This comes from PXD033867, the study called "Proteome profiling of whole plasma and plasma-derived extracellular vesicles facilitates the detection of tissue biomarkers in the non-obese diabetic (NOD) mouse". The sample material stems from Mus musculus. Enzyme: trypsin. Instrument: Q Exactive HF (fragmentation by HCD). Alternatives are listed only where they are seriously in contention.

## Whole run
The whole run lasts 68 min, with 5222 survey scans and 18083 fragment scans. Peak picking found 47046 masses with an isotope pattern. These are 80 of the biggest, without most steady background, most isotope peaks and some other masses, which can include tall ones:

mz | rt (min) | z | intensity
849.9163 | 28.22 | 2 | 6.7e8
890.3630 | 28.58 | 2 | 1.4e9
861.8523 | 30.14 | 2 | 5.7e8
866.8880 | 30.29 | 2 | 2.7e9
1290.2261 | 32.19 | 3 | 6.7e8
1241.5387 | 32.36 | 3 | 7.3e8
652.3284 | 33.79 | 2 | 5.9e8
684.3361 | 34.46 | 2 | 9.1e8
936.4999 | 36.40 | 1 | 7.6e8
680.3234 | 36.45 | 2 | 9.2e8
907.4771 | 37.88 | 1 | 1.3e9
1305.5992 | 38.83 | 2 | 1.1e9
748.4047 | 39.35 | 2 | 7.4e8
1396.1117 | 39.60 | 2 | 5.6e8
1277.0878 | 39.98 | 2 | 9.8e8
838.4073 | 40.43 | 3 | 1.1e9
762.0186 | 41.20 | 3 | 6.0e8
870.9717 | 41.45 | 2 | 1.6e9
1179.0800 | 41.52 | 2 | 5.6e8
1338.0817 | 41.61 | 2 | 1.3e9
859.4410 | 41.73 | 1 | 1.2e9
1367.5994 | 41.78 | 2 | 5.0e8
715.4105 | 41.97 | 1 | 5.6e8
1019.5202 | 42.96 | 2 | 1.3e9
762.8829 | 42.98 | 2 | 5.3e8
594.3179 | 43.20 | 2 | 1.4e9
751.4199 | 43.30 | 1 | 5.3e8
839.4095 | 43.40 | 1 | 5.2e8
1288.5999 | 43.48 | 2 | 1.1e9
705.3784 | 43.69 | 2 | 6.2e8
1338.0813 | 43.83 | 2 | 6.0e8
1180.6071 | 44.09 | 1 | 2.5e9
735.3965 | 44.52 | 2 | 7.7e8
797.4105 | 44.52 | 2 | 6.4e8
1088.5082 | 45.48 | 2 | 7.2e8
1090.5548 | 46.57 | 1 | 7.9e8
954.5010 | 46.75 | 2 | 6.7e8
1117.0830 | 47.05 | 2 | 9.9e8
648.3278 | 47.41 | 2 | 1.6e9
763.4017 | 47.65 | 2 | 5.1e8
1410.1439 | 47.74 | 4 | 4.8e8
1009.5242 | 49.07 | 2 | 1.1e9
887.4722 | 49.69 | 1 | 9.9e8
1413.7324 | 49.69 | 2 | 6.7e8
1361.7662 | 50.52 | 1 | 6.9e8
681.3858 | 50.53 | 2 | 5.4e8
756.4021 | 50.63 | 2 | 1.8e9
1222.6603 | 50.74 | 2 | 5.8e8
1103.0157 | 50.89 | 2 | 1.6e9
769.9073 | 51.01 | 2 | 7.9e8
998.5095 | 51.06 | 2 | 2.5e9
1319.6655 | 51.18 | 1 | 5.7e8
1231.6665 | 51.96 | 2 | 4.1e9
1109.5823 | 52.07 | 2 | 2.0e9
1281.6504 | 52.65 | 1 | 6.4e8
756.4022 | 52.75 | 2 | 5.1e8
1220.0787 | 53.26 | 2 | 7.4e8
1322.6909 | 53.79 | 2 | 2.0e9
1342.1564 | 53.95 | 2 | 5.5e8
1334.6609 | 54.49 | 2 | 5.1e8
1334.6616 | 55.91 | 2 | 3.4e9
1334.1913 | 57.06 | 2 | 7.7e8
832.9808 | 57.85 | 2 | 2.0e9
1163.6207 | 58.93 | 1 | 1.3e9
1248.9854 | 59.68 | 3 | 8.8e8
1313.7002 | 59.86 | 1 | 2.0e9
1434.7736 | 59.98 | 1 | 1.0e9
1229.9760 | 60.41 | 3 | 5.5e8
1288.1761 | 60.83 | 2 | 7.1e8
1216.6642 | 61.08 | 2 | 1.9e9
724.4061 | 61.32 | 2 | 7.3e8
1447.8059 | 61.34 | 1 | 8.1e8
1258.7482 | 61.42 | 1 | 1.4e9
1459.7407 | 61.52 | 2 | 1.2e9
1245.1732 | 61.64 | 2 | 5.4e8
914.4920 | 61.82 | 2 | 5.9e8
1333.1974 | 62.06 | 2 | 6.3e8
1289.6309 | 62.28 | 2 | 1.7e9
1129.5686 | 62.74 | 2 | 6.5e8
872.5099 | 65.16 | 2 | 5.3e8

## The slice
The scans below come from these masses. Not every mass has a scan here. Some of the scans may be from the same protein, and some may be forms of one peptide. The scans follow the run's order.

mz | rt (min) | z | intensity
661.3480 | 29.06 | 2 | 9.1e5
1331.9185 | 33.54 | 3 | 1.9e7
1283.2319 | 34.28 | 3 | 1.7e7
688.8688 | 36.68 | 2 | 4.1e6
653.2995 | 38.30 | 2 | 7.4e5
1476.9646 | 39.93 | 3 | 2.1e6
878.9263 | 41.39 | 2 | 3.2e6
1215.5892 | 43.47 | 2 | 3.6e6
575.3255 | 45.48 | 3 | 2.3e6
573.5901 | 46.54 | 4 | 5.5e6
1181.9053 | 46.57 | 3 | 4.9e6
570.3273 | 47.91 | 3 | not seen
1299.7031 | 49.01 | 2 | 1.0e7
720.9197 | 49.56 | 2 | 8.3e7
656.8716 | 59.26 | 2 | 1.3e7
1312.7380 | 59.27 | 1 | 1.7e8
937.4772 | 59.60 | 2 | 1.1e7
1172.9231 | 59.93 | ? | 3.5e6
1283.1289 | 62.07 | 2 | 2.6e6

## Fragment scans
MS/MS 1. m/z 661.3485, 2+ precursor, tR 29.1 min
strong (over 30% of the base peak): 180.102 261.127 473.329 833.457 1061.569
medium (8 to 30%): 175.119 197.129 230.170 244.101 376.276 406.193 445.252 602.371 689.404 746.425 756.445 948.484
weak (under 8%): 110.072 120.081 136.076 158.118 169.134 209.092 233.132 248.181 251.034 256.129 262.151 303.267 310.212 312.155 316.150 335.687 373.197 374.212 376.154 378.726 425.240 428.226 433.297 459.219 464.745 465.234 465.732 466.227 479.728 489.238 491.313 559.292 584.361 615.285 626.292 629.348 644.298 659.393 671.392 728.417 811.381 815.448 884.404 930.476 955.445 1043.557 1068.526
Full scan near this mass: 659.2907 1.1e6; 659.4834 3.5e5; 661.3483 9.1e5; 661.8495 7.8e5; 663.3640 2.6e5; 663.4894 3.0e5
Proposed peptide: LM(ox)LDSGSEPK(tmt) - almost certain, 99%
Protein: Alpha-1B-glycoprotein (A1bg, Q19LI2)
Peak labels: 376.276 -> y1 +K(tmt); 473.329 -> y2 +P; 602.371 -> y3 +E; 689.404 -> y4 +S; 746.425 -> y5 +G; 833.457 -> y6 +S; 948.484 -> y7 +D; 1061.569 -> y8 +L; 261.127 -> b2 +LM(ox); 374.212 -> b3 +L; 489.238 -> b4 +D; 584.361 -> y3-H2O; 671.392 -> y4-H2O; 728.417 -> y5-H2O; 815.448 -> y6-H2O; 930.476 -> y7-H2O; 466.227 -> y7-NH3(2+); 1043.557 -> y8-H2O; 197.129 -> b2-CH4SO; 310.212 -> b3-CH4SO; 425.240 -> b4-CH4SO; 615.285 -> b6-H2O; 233.132 -> a2; 629.348 -> precursor-CH4SO(2+); 316.150 -> int LDS; 376.154 -> int M(ox)LD; 230.170 -> tag ion

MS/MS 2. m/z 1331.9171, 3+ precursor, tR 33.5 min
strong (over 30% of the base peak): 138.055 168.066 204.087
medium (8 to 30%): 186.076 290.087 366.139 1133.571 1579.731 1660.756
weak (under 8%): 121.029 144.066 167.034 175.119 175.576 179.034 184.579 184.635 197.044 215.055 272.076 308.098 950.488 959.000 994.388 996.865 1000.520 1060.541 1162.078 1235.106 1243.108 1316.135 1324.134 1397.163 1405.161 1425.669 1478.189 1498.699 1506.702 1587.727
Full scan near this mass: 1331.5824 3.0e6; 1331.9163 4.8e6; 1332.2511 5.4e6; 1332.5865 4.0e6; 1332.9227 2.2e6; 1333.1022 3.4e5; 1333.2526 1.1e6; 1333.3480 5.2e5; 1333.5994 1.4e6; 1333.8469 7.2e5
Proposed peptide: no reliable match

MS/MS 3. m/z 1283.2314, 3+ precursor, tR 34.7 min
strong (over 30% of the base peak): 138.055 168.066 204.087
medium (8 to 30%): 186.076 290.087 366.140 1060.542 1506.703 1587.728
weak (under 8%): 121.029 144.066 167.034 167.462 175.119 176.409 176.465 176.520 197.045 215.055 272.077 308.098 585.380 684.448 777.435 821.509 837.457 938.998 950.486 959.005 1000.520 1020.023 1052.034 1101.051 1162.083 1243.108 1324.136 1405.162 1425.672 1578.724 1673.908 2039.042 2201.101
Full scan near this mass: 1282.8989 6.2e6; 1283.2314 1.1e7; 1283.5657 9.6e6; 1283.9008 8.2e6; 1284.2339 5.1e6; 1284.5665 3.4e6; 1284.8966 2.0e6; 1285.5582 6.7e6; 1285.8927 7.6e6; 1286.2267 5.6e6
Proposed peptide: none found

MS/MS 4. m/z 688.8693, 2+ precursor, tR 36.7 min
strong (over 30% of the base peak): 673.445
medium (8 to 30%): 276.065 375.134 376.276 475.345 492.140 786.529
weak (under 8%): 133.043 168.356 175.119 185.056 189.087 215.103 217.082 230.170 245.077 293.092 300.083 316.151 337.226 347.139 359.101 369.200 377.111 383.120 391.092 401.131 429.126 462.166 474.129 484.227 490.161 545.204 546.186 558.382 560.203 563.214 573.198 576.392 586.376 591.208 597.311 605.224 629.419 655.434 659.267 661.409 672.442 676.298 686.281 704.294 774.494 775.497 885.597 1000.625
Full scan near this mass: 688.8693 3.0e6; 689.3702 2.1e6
Proposed peptide: TDC(cam)DVLPTVK(tmt) - almost certain, 99%
Protein: Complement factor H (Cfh, P06909)
Peak labels: 376.276 -> y1 +K(tmt); 475.345 -> y2 +V; 576.392 -> y3 +T; 673.445 -> y4 +P; 786.529 -> y5 +L; 885.597 -> y6 +V; 1000.625 -> y7 +D; 217.082 -> b2 +TD; 377.111 -> b3 +C(cam); 492.140 -> b4 +D; 591.208 -> b5 +V; 704.294 -> b6 +L; 558.382 -> y3-H2O; 655.434 -> y4-H2O; 359.101 -> b3-H2O; 474.129 -> b4-H2O; 573.198 -> b5-H2O; 686.281 -> b6-H2O; 189.087 -> a2; 563.214 -> a5; 676.298 -> a6; 215.103 -> int DV; 276.065 -> int DC(cam); 375.134 -> int C(cam)DV; 391.092 -> int DC(cam)D; 490.161 -> int DC(cam)DV; 133.043 -> imm C(cam); 230.170 -> tag ion

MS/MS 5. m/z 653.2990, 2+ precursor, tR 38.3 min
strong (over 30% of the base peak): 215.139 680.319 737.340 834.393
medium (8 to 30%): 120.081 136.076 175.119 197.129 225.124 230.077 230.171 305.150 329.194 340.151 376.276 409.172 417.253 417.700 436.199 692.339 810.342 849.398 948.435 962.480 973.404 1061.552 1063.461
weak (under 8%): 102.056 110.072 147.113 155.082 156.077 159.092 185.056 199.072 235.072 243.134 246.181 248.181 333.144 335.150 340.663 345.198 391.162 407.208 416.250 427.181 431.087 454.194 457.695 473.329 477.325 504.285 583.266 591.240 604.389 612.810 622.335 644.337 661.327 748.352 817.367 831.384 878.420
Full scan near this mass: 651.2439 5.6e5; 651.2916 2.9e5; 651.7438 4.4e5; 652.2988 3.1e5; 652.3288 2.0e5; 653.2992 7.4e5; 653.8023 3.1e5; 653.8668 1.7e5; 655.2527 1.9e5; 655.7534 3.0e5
Proposed peptide: ELDNPGPFTC(cam)R - almost certain, 99%
Protein: Alpha-1B-glycoprotein (A1bg, Q19LI2)
Peak labels: 175.119 -> y1 +R; 335.150 -> y2 +C(cam); 436.199 -> y3 +T; 583.266 -> y4 +F; 680.319 -> y5 +P; 340.663 -> y5(2+); 737.340 -> y6 +G; 834.393 -> y7 +P; 417.700 -> y7(2+); 948.435 -> y8 +N; 1063.461 -> y9 +D; 243.134 -> b2 +EL; 817.367 -> y7-NH3; 225.124 -> b2-H2O; 340.151 -> b3-H2O; 454.194 -> b4-H2O; 102.056 -> a1; 215.139 -> a2; 155.082 -> int PG; 230.077 -> int DN; 120.081 -> imm F

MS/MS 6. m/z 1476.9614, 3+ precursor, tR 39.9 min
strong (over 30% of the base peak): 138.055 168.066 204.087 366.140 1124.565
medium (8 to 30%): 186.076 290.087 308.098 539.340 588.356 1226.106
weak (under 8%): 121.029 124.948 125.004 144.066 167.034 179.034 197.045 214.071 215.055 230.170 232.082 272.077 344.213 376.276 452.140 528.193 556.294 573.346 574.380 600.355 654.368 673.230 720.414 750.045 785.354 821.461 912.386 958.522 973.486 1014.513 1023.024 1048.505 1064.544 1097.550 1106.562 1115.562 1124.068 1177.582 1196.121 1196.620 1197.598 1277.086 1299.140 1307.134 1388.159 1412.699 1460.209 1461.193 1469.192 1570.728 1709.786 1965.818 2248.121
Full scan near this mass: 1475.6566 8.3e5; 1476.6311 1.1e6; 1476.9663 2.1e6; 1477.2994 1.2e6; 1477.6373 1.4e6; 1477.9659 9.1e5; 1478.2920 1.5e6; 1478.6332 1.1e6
Proposed peptide: (tmt)-LTEFTHN(HexNAc4Hex5Fuc1NeuGc2)STMDYK(tmt) at M+1 - highly likely, 90%
Protein: Complement factor H (Cfh, P06909)
Peak labels: 376.276 -> y1 +K(tmt); 539.340 -> y2 +Y; 654.368 -> y3 +D; 973.486 -> y6 +STM; 573.346 -> b3 +(tmt)-LTE; 720.414 -> b4 +F; 821.461 -> b5 +T; 958.522 -> b6 +H; 138.055 -> oxonium HexNAc fragment; 144.066 -> oxonium HexNAc fragment; 168.066 -> oxonium HexNAc-2H2O; 186.076 -> oxonium HexNAc-H2O; 204.087 -> oxonium HexNAc; 290.087 -> oxonium NeuGc-H2O; 308.098 -> oxonium NeuGc; 366.140 -> oxonium HexHexNAc; 528.193 -> oxonium Hex2HexNAc; 750.045 -> Y1(3+); 1023.024 -> Y0(2+); 1124.565 -> Y1(2+); 1197.598 -> Y1+Fuc(2+); 1226.106 -> Y2(2+); 1299.140 -> Y2+Fuc(2+); 1307.134 -> Y3(2+); 1388.159 -> Y4(2+); 1469.192 -> Y5(2+); 2248.121 -> Y1; 230.170 -> tag ion

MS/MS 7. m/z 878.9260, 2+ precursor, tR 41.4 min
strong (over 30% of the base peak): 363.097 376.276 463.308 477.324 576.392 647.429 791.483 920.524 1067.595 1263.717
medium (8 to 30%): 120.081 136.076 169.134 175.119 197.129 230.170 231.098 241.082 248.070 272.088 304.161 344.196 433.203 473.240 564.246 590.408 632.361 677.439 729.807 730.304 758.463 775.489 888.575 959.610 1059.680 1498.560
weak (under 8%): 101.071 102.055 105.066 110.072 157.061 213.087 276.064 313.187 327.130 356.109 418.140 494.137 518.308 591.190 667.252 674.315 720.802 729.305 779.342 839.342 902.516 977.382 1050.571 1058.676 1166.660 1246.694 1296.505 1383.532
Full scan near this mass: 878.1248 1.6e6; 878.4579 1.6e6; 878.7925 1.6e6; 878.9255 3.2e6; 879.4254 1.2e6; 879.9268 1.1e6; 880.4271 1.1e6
Proposed peptide: SC(cam)DMPVFENSITK(tmt) - almost certain, 99%
Protein: Complement factor H (Cfh, P06909)
Peak labels: 376.276 -> y1 +K(tmt); 477.324 -> y2 +T; 590.408 -> y3 +I; 677.439 -> y4 +S; 791.483 -> y5 +N; 920.524 -> y6 +E; 1067.595 -> y7 +F; 1166.660 -> y8 +V; 1263.717 -> y9 +P; 632.361 -> y9(2+); 248.070 -> b2 +SC(cam); 363.097 -> b3 +D; 494.137 -> b4 +M; 591.190 -> b5 +P; 902.516 -> y6-H2O; 1050.571 -> y7-NH3; 1246.694 -> y9-NH3; 169.134 -> int PV-CO; 197.129 -> int PV; 276.064 -> int C(cam)D; 344.196 -> int PVF; 473.240 -> int PVFE; 674.315 -> int PVFENS; 102.055 -> imm E; 120.081 -> imm F; 230.170 -> tag ion

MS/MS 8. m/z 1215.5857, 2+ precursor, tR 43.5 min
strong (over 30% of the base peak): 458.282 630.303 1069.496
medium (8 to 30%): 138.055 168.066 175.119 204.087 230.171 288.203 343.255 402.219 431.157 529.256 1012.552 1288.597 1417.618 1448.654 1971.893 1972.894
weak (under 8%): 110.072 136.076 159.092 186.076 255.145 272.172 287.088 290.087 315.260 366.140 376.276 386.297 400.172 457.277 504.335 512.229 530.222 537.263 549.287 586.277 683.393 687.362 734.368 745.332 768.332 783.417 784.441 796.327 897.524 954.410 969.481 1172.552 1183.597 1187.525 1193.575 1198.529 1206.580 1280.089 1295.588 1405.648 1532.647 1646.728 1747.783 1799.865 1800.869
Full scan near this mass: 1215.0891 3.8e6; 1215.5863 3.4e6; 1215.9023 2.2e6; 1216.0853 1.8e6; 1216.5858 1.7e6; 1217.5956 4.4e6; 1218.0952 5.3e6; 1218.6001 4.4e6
Proposed peptide: (tmt)-LDPQTLDTEQQWDTPC(cam)PR at M+1 - highly likely, 90%
Protein: Olfactomedin-like protein 3 (Olfml3, Q8BK62)
Peak labels: 175.119 -> y1 +R; 272.172 -> y2 +P; 529.256 -> y4 +PC(cam); 630.303 -> y5 +T; 745.332 -> y6 +D; 1187.525 -> y9 +QQW; 1417.618 -> y11 +TE; 1532.647 -> y12 +D; 1971.893 -> y16; 343.255 -> b1 +(tmt)-L; 458.282 -> b2 +D; 683.393 -> b4 +PQ; 784.441 -> b5 +T; 897.524 -> b6 +L; 1012.552 -> b7 +D; 1799.865 -> b13; 255.145 -> y2-NH3; 512.229 -> y4-NH3; 315.260 -> a1; 1206.580 -> precursor-NH3(2+); 159.092 -> imm W; 230.171 -> tag ion; 1800.869 -> b13 iso1; 1972.894 -> y16 iso1

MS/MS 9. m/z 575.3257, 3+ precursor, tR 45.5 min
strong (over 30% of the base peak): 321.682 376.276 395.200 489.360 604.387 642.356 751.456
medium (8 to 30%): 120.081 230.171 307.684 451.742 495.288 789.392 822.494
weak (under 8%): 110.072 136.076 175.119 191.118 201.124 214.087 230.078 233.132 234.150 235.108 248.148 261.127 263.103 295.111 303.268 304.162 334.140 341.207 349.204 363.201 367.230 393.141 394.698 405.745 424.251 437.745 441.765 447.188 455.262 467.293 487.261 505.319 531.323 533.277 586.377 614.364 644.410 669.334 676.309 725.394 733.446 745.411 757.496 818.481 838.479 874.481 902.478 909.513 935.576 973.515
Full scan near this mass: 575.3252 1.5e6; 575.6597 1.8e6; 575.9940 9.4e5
Proposed peptide: (tmt)-HGAFM(ox)LAFDLK(tmt) - almost certain, 99%
Protein: Alpha-1-acid glycoprotein 1 (Orm1, Q60590) (or a close relative)
Peak labels: 376.276 -> y1 +K(tmt); 489.360 -> y2 +L; 604.387 -> y3 +D; 751.456 -> y4 +F; 822.494 -> y5 +A; 935.576 -> y6 +L; 367.230 -> b1 +(tmt)-H; 424.251 -> b2 +G; 495.288 -> b3 +A; 248.148 -> b3(2+); 642.356 -> b4 +F; 321.682 -> b4(2+); 789.392 -> b5 +M(ox); 395.200 -> b5(2+); 902.478 -> b6 +L; 451.742 -> b6(2+); 973.515 -> b7 +A; 487.261 -> b7(2+); 586.377 -> y3-H2O; 733.446 -> y4-H2O; 725.394 -> b5-CH4SO; 838.479 -> b6-CH4SO; 909.513 -> b7-CH4SO; 467.293 -> a3; 614.364 -> a4; 874.481 -> a6; 233.132 -> int M(ox)L-CO; 235.108 -> int FD-CO; 261.127 -> int M(ox)L; 263.103 -> int FD; 295.111 -> int FM(ox); 334.140 -> int AFD; 110.072 -> imm H; 120.081 -> imm F; 230.171 -> tag ion

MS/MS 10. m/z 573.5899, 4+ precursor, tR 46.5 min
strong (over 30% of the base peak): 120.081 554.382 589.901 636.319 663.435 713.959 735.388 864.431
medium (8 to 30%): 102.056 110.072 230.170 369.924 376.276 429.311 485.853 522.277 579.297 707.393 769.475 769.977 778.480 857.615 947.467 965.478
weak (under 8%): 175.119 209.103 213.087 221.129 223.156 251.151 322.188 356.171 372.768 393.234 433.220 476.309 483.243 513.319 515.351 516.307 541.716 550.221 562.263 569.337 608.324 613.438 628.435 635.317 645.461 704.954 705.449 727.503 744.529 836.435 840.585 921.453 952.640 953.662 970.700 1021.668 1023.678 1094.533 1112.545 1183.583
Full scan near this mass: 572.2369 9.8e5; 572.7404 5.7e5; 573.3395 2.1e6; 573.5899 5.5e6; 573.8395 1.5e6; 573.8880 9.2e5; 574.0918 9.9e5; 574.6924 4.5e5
Proposed peptide: (tmt)-YEGGVETFAHLIVLRK(tmt) at M+1 - almost certain, 99%
Protein: Alpha-1-acid glycoprotein 1 (Orm1, Q60590)
Peak labels: 376.276 -> y1 +K(tmt); 645.461 -> y3 +LR; 744.529 -> y4 +V; 372.768 -> y4(2+); 857.615 -> y5 +I; 429.311 -> y5(2+); 970.700 -> y6 +L; 485.853 -> y6(2+); 554.382 -> y7(2+) +H; 369.924 -> y7(3+); 589.901 -> y8(2+) +A; 663.435 -> y9(2+) +F; 713.959 -> y10(2+) +T; 476.309 -> y10(3+); 778.480 -> y11(2+) +E; 393.234 -> b1 +(tmt)-Y; 522.277 -> b2 +E; 579.297 -> b3 +G; 636.319 -> b4 +G; 735.388 -> b5 +V; 864.431 -> b6 +E; 965.478 -> b7 +T; 1112.545 -> b8 +F; 1183.583 -> b9 +A; 515.351 -> y2-NH3; 628.435 -> y3-NH3; 727.503 -> y4-NH3; 840.585 -> y5-NH3; 704.954 -> y10-H2O(2+); 705.449 -> y10-NH3(2+); 769.475 -> y11-H2O(2+); 947.467 -> b7-H2O; 1094.533 -> b8-H2O; 608.324 -> a4; 707.393 -> a5; 836.435 -> a6; 209.103 -> int AH; 223.156 -> int HL-CO; 251.151 -> int HL; 322.188 -> int AHL; 356.171 -> int FAH; 102.056 -> imm E; 110.072 -> imm H; 120.081 -> imm F; 230.170 -> tag ion; 769.977 -> y11-H2O(2+) iso1

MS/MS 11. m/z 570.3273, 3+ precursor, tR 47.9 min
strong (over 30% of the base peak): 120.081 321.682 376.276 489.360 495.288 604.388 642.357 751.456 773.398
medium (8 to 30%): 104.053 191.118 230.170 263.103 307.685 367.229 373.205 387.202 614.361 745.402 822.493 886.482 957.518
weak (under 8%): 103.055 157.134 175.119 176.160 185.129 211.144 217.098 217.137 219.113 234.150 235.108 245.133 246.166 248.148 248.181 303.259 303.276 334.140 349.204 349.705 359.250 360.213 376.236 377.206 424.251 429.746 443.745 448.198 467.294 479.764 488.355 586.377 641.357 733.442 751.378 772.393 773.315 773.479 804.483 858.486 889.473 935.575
Proposed peptide: (tmt)-HGAFMLAFDLK(tmt) at M+1 - almost certain, 99%
Protein: Alpha-1-acid glycoprotein 1 (Orm1, Q60590) (or a close relative)
Peak labels: 376.276 -> y1 +K(tmt); 489.360 -> y2 +L; 604.388 -> y3 +D; 751.456 -> y4 +F; 376.236 -> y4(2+); 822.493 -> y5 +A; 935.575 -> y6 +L; 367.229 -> b1 +(tmt)-H; 424.251 -> b2 +G; 495.288 -> b3 +A; 248.148 -> b3(2+); 642.357 -> b4 +F; 321.682 -> b4(2+); 773.398 -> b5 +M; 387.202 -> b5(2+); 886.482 -> b6 +L; 443.745 -> b6(2+); 957.518 -> b7 +A; 359.250 -> y1-NH3; 586.377 -> y3-H2O; 733.442 -> y4-H2O; 804.483 -> y5-H2O; 467.294 -> a3; 614.361 -> a4; 745.402 -> a5; 858.486 -> a6; 157.134 -> int LA-CO; 185.129 -> int LA; 191.118 -> int AF-CO; 217.137 -> int ML-CO; 219.113 -> int AF; 235.108 -> int FD-CO; 245.133 -> int ML; 263.103 -> int FD; 334.140 -> int AFD; 104.053 -> imm M; 120.081 -> imm F; 230.170 -> tag ion

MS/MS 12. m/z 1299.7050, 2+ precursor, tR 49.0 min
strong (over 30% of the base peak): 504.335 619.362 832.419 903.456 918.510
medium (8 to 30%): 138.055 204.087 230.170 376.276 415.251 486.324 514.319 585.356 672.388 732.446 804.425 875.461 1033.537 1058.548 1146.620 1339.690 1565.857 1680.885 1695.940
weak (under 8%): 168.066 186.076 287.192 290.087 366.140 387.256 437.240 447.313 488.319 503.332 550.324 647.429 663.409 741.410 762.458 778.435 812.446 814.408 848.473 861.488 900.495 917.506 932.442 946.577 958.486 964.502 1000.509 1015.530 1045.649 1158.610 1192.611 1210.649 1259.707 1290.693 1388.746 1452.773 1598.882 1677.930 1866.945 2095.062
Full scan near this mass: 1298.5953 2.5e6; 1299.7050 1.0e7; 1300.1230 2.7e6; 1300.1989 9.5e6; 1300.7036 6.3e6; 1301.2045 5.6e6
Proposed peptide: (tmt)-GQVASC(cam)APPLEILN(deam)GEIN(deam)GAK(tmt) - almost certain, 99%
Protein: Complement factor H (Cfh, P06909)
Peak labels: 376.276 -> y1 +K(tmt); 447.313 -> y2 +A; 504.335 -> y3 +G; 619.362 -> y4 +N(deam); 732.446 -> y5 +I; 861.488 -> y6 +E; 918.510 -> y7 +G; 1033.537 -> y8 +N(deam); 1146.620 -> y9 +L; 1259.707 -> y10 +I; 1388.746 -> y11 +E; 1598.882 -> y13 +PL; 1695.940 -> y14 +P; 848.473 -> y14(2+); 287.192 -> b1 +(tmt)-G; 415.251 -> b2 +Q; 514.319 -> b3 +V; 585.356 -> b4 +A; 672.388 -> b5 +S; 832.419 -> b6 +C(cam); 903.456 -> b7 +A; 1000.509 -> b8 +P; 1210.649 -> b10 +PL; 1339.690 -> b11 +E; 1452.773 -> b12 +I; 1565.857 -> b13 +L; 1680.885 -> b14 +N(deam); 1866.945 -> b16 +GE; 2095.062 -> b18 +IN(deam); 900.495 -> y7-H2O; 1015.530 -> y8-H2O; 1677.930 -> y14-H2O; 814.408 -> b6-H2O; 387.256 -> a2; 486.324 -> a3; 804.425 -> a6; 875.461 -> a7; 1290.693 -> precursor-H2O(2+); 437.240 -> int PPLE; 550.324 -> int PPLEI; 663.409 -> int PPLEIL; 230.170 -> tag ion

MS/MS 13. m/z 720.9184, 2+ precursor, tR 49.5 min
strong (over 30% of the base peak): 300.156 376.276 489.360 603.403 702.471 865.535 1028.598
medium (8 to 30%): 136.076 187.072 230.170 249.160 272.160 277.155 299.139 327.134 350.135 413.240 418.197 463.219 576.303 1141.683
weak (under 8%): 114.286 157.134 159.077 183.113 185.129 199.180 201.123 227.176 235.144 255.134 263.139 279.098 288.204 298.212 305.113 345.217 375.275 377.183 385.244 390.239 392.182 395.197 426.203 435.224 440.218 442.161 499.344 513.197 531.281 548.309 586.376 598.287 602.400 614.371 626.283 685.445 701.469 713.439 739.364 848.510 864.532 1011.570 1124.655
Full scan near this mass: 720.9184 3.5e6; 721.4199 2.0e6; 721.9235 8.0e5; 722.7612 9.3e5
Proposed peptide: DAILYYVNLK(tmt) - almost certain, 99%
Protein: Alpha-1B-glycoprotein (A1bg, Q19LI2)
Peak labels: 376.276 -> y1 +K(tmt); 489.360 -> y2 +L; 603.403 -> y3 +N; 702.471 -> y4 +V; 865.535 -> y5 +Y; 1028.598 -> y6 +Y; 1141.683 -> y7 +L; 187.072 -> b2 +DA; 300.156 -> b3 +I; 413.240 -> b4 +L; 576.303 -> b5 +Y; 739.364 -> b6 +Y; 586.376 -> y3-NH3; 685.445 -> y4-NH3; 848.510 -> y5-NH3; 1011.570 -> y6-NH3; 1124.655 -> y7-NH3; 159.077 -> a2; 272.160 -> a3; 385.244 -> a4; 548.309 -> a5; 157.134 -> int AI-CO; 185.129 -> int AI; 199.180 -> int IL-CO; 227.176 -> int IL; 235.144 -> int YV-CO; 249.160 -> int LY-CO; 263.139 -> int YV; 277.155 -> int LY; 298.212 -> int AIL; 299.139 -> int YY-CO; 327.134 -> int YY; 377.183 -> int YVN; 390.239 -> int ILY; 426.203 -> int YYV; 440.218 -> int LYY; 136.076 -> imm Y; 230.170 -> tag ion

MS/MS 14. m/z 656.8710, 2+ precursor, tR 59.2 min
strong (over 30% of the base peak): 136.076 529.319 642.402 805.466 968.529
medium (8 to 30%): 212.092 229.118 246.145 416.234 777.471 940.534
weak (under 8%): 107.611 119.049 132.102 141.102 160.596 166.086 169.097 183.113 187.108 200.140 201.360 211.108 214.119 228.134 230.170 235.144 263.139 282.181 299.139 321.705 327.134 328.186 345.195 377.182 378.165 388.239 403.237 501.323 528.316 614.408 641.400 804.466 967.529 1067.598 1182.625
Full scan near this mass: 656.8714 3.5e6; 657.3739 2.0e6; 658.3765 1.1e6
Proposed peptide: (tmt)-DAILYYVNL - almost certain, 99%
Protein: Alpha-1B-glycoprotein (A1bg, Q19LI2)
Peak labels: 132.102 -> y1 +L; 246.145 -> y2 +N; 345.195 -> b1 +(tmt)-D; 416.234 -> b2 +A; 529.319 -> b3 +I; 642.402 -> b4 +L; 805.466 -> b5 +Y; 968.529 -> b6 +Y; 1067.598 -> b7 +V; 228.134 -> y2-H2O; 229.118 -> y2-NH3; 328.186 -> y3-NH3; 388.239 -> a2; 501.323 -> a3; 614.408 -> a4; 777.471 -> a5; 940.534 -> a6; 214.119 -> int VN; 235.144 -> int YV-CO; 263.139 -> int YV; 299.139 -> int YY-CO; 327.134 -> int YY; 377.182 -> int YVN; 136.076 -> imm Y; 230.170 -> tag ion

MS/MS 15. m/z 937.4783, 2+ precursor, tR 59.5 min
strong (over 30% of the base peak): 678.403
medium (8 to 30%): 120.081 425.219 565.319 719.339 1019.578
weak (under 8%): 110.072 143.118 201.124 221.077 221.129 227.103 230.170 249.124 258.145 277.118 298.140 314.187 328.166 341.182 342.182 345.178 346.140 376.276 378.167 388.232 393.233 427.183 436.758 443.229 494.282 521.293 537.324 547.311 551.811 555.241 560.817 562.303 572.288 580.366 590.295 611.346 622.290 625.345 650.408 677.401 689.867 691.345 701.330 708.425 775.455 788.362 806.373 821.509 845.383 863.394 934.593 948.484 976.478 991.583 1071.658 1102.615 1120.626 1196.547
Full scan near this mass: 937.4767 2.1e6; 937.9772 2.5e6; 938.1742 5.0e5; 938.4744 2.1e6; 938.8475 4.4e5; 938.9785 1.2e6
Proposed peptide: (tmt)-YTALPPFTFESGISD - almost certain, 99%
Protein: Alpha-1B-glycoprotein (A1bg, Q19LI2)
Peak labels: 221.077 -> y2 +SD; 1196.547 -> y11; 393.233 -> b1 +(tmt)-Y; 494.282 -> b2 +T; 565.319 -> b3 +A; 678.403 -> b4 +L; 775.455 -> b5 +P; 1019.578 -> b7 +PF; 1120.626 -> b8 +T; 547.311 -> b3-H2O; 1102.615 -> b8-H2O; 537.324 -> a3; 650.408 -> a4; 991.583 -> a7; 201.124 -> int IS; 221.129 -> int FT-CO; 249.124 -> int FT; 258.145 -> int SGI; 277.118 -> int FE; 342.182 -> int PPF; 345.178 -> int SGIS; 378.167 -> int TFE; 443.229 -> int PPFT; 590.295 -> int PPFTF; 622.290 -> int PFTFE; 719.339 -> int PPFTFE; 120.081 -> imm F; 230.170 -> tag ion

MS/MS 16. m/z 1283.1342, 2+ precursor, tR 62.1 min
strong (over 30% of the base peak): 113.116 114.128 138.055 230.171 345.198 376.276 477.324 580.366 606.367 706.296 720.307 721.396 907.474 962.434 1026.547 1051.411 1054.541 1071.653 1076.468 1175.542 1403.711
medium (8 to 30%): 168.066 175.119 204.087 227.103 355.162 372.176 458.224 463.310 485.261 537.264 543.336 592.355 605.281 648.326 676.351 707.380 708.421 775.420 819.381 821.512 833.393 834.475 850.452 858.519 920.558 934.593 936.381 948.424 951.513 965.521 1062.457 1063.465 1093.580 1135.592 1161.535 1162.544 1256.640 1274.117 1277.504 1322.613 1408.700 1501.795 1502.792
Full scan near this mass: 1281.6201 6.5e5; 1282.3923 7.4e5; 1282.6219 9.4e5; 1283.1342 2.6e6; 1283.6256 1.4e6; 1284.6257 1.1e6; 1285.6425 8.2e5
Proposed peptide: (tmt)-DMEDLETVFYQMIDETK(tmt) - more likely than not, 75%
Peak labels: 376.276 -> y1 +K(tmt); 477.324 -> y2 +T; 606.367 -> y3 +E; 721.396 -> y4 +D; 834.475 -> y5 +I; 965.521 -> y6 +M; 1093.580 -> y7 +Q; 1256.640 -> y8 +Y; 1403.711 -> y9 +F; 345.198 -> b1 +(tmt)-D; 605.281 -> b3 +ME; 720.307 -> b4 +D; 833.393 -> b5 +L; 962.434 -> b6 +E; 1162.544 -> b8 +TV; 458.224 -> b2-H2O; 1274.117 -> precursor-H2O(2+); 230.171 -> tag ion

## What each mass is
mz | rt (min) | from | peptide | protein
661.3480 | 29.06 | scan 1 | LM(ox)LDSGSEPK(tmt) | A1bg
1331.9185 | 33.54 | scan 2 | unassigned | -
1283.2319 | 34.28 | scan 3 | unassigned | -
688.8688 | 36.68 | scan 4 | TDC(cam)DVLPTVK(tmt) | Cfh
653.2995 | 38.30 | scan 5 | ELDNPGPFTC(cam)R | A1bg
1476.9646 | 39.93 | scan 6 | (tmt)-LTEFTHN(HexNAc4Hex5Fuc1NeuGc2)STMDYK(tmt) at M+1 | Cfh
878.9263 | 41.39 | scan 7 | SC(cam)DMPVFENSITK(tmt) | Cfh
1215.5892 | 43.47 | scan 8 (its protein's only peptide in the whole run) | (tmt)-LDPQTLDTEQQWDTPC(cam)PR at M+1 | Olfml3 (rests on one peptide)
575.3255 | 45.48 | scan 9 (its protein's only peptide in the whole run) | (tmt)-HGAFM(ox)LAFDLK(tmt) | Orm1 (or a close relative) (rests on one peptide)
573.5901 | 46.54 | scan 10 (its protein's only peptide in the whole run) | (tmt)-YEGGVETFAHLIVLRK(tmt) at M+1 | Orm1 (rests on one peptide)
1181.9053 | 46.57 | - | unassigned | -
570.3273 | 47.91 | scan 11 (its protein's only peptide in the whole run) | (tmt)-HGAFMLAFDLK(tmt) at M+1 | Orm1 (or a close relative) (rests on one peptide)
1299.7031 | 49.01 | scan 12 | (tmt)-GQVASC(cam)APPLEILN(deam)GEIN(deam)GAK(tmt) | Cfh
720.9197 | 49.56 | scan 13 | DAILYYVNLK(tmt) | A1bg
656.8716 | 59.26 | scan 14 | (tmt)-DAILYYVNL | A1bg
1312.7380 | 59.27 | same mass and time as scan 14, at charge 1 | (tmt)-DAILYYVNL | A1bg
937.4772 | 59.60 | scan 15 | (tmt)-YTALPPFTFESGISD | A1bg
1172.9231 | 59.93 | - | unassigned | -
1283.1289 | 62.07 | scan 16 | (tmt)-DMEDLETVFYQMIDETK(tmt) (uncertain) | -

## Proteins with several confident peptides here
- Scans 1, 5, 13, 14 and 15: 5 peptides of Alpha-1B-glycoprotein (A1bg, Q19LI2). These scans cover residues 21-30, 273-293 and 490-504 of its 512 residues.
- Scans 4, 6, 7 and 12: 4 peptides of Complement factor H (Cfh, P06909). These scans cover residues 508-520, 624-644, 767-779 and 992-1001 of its 1234 residues.
- Scans 9, 10 and 11: 2 peptides of Alpha-1-acid glycoprotein 1 (Orm1, Q60590). These scans cover residues 110-136 of its 207 residues. 1 of the peptides could also come from a close relative.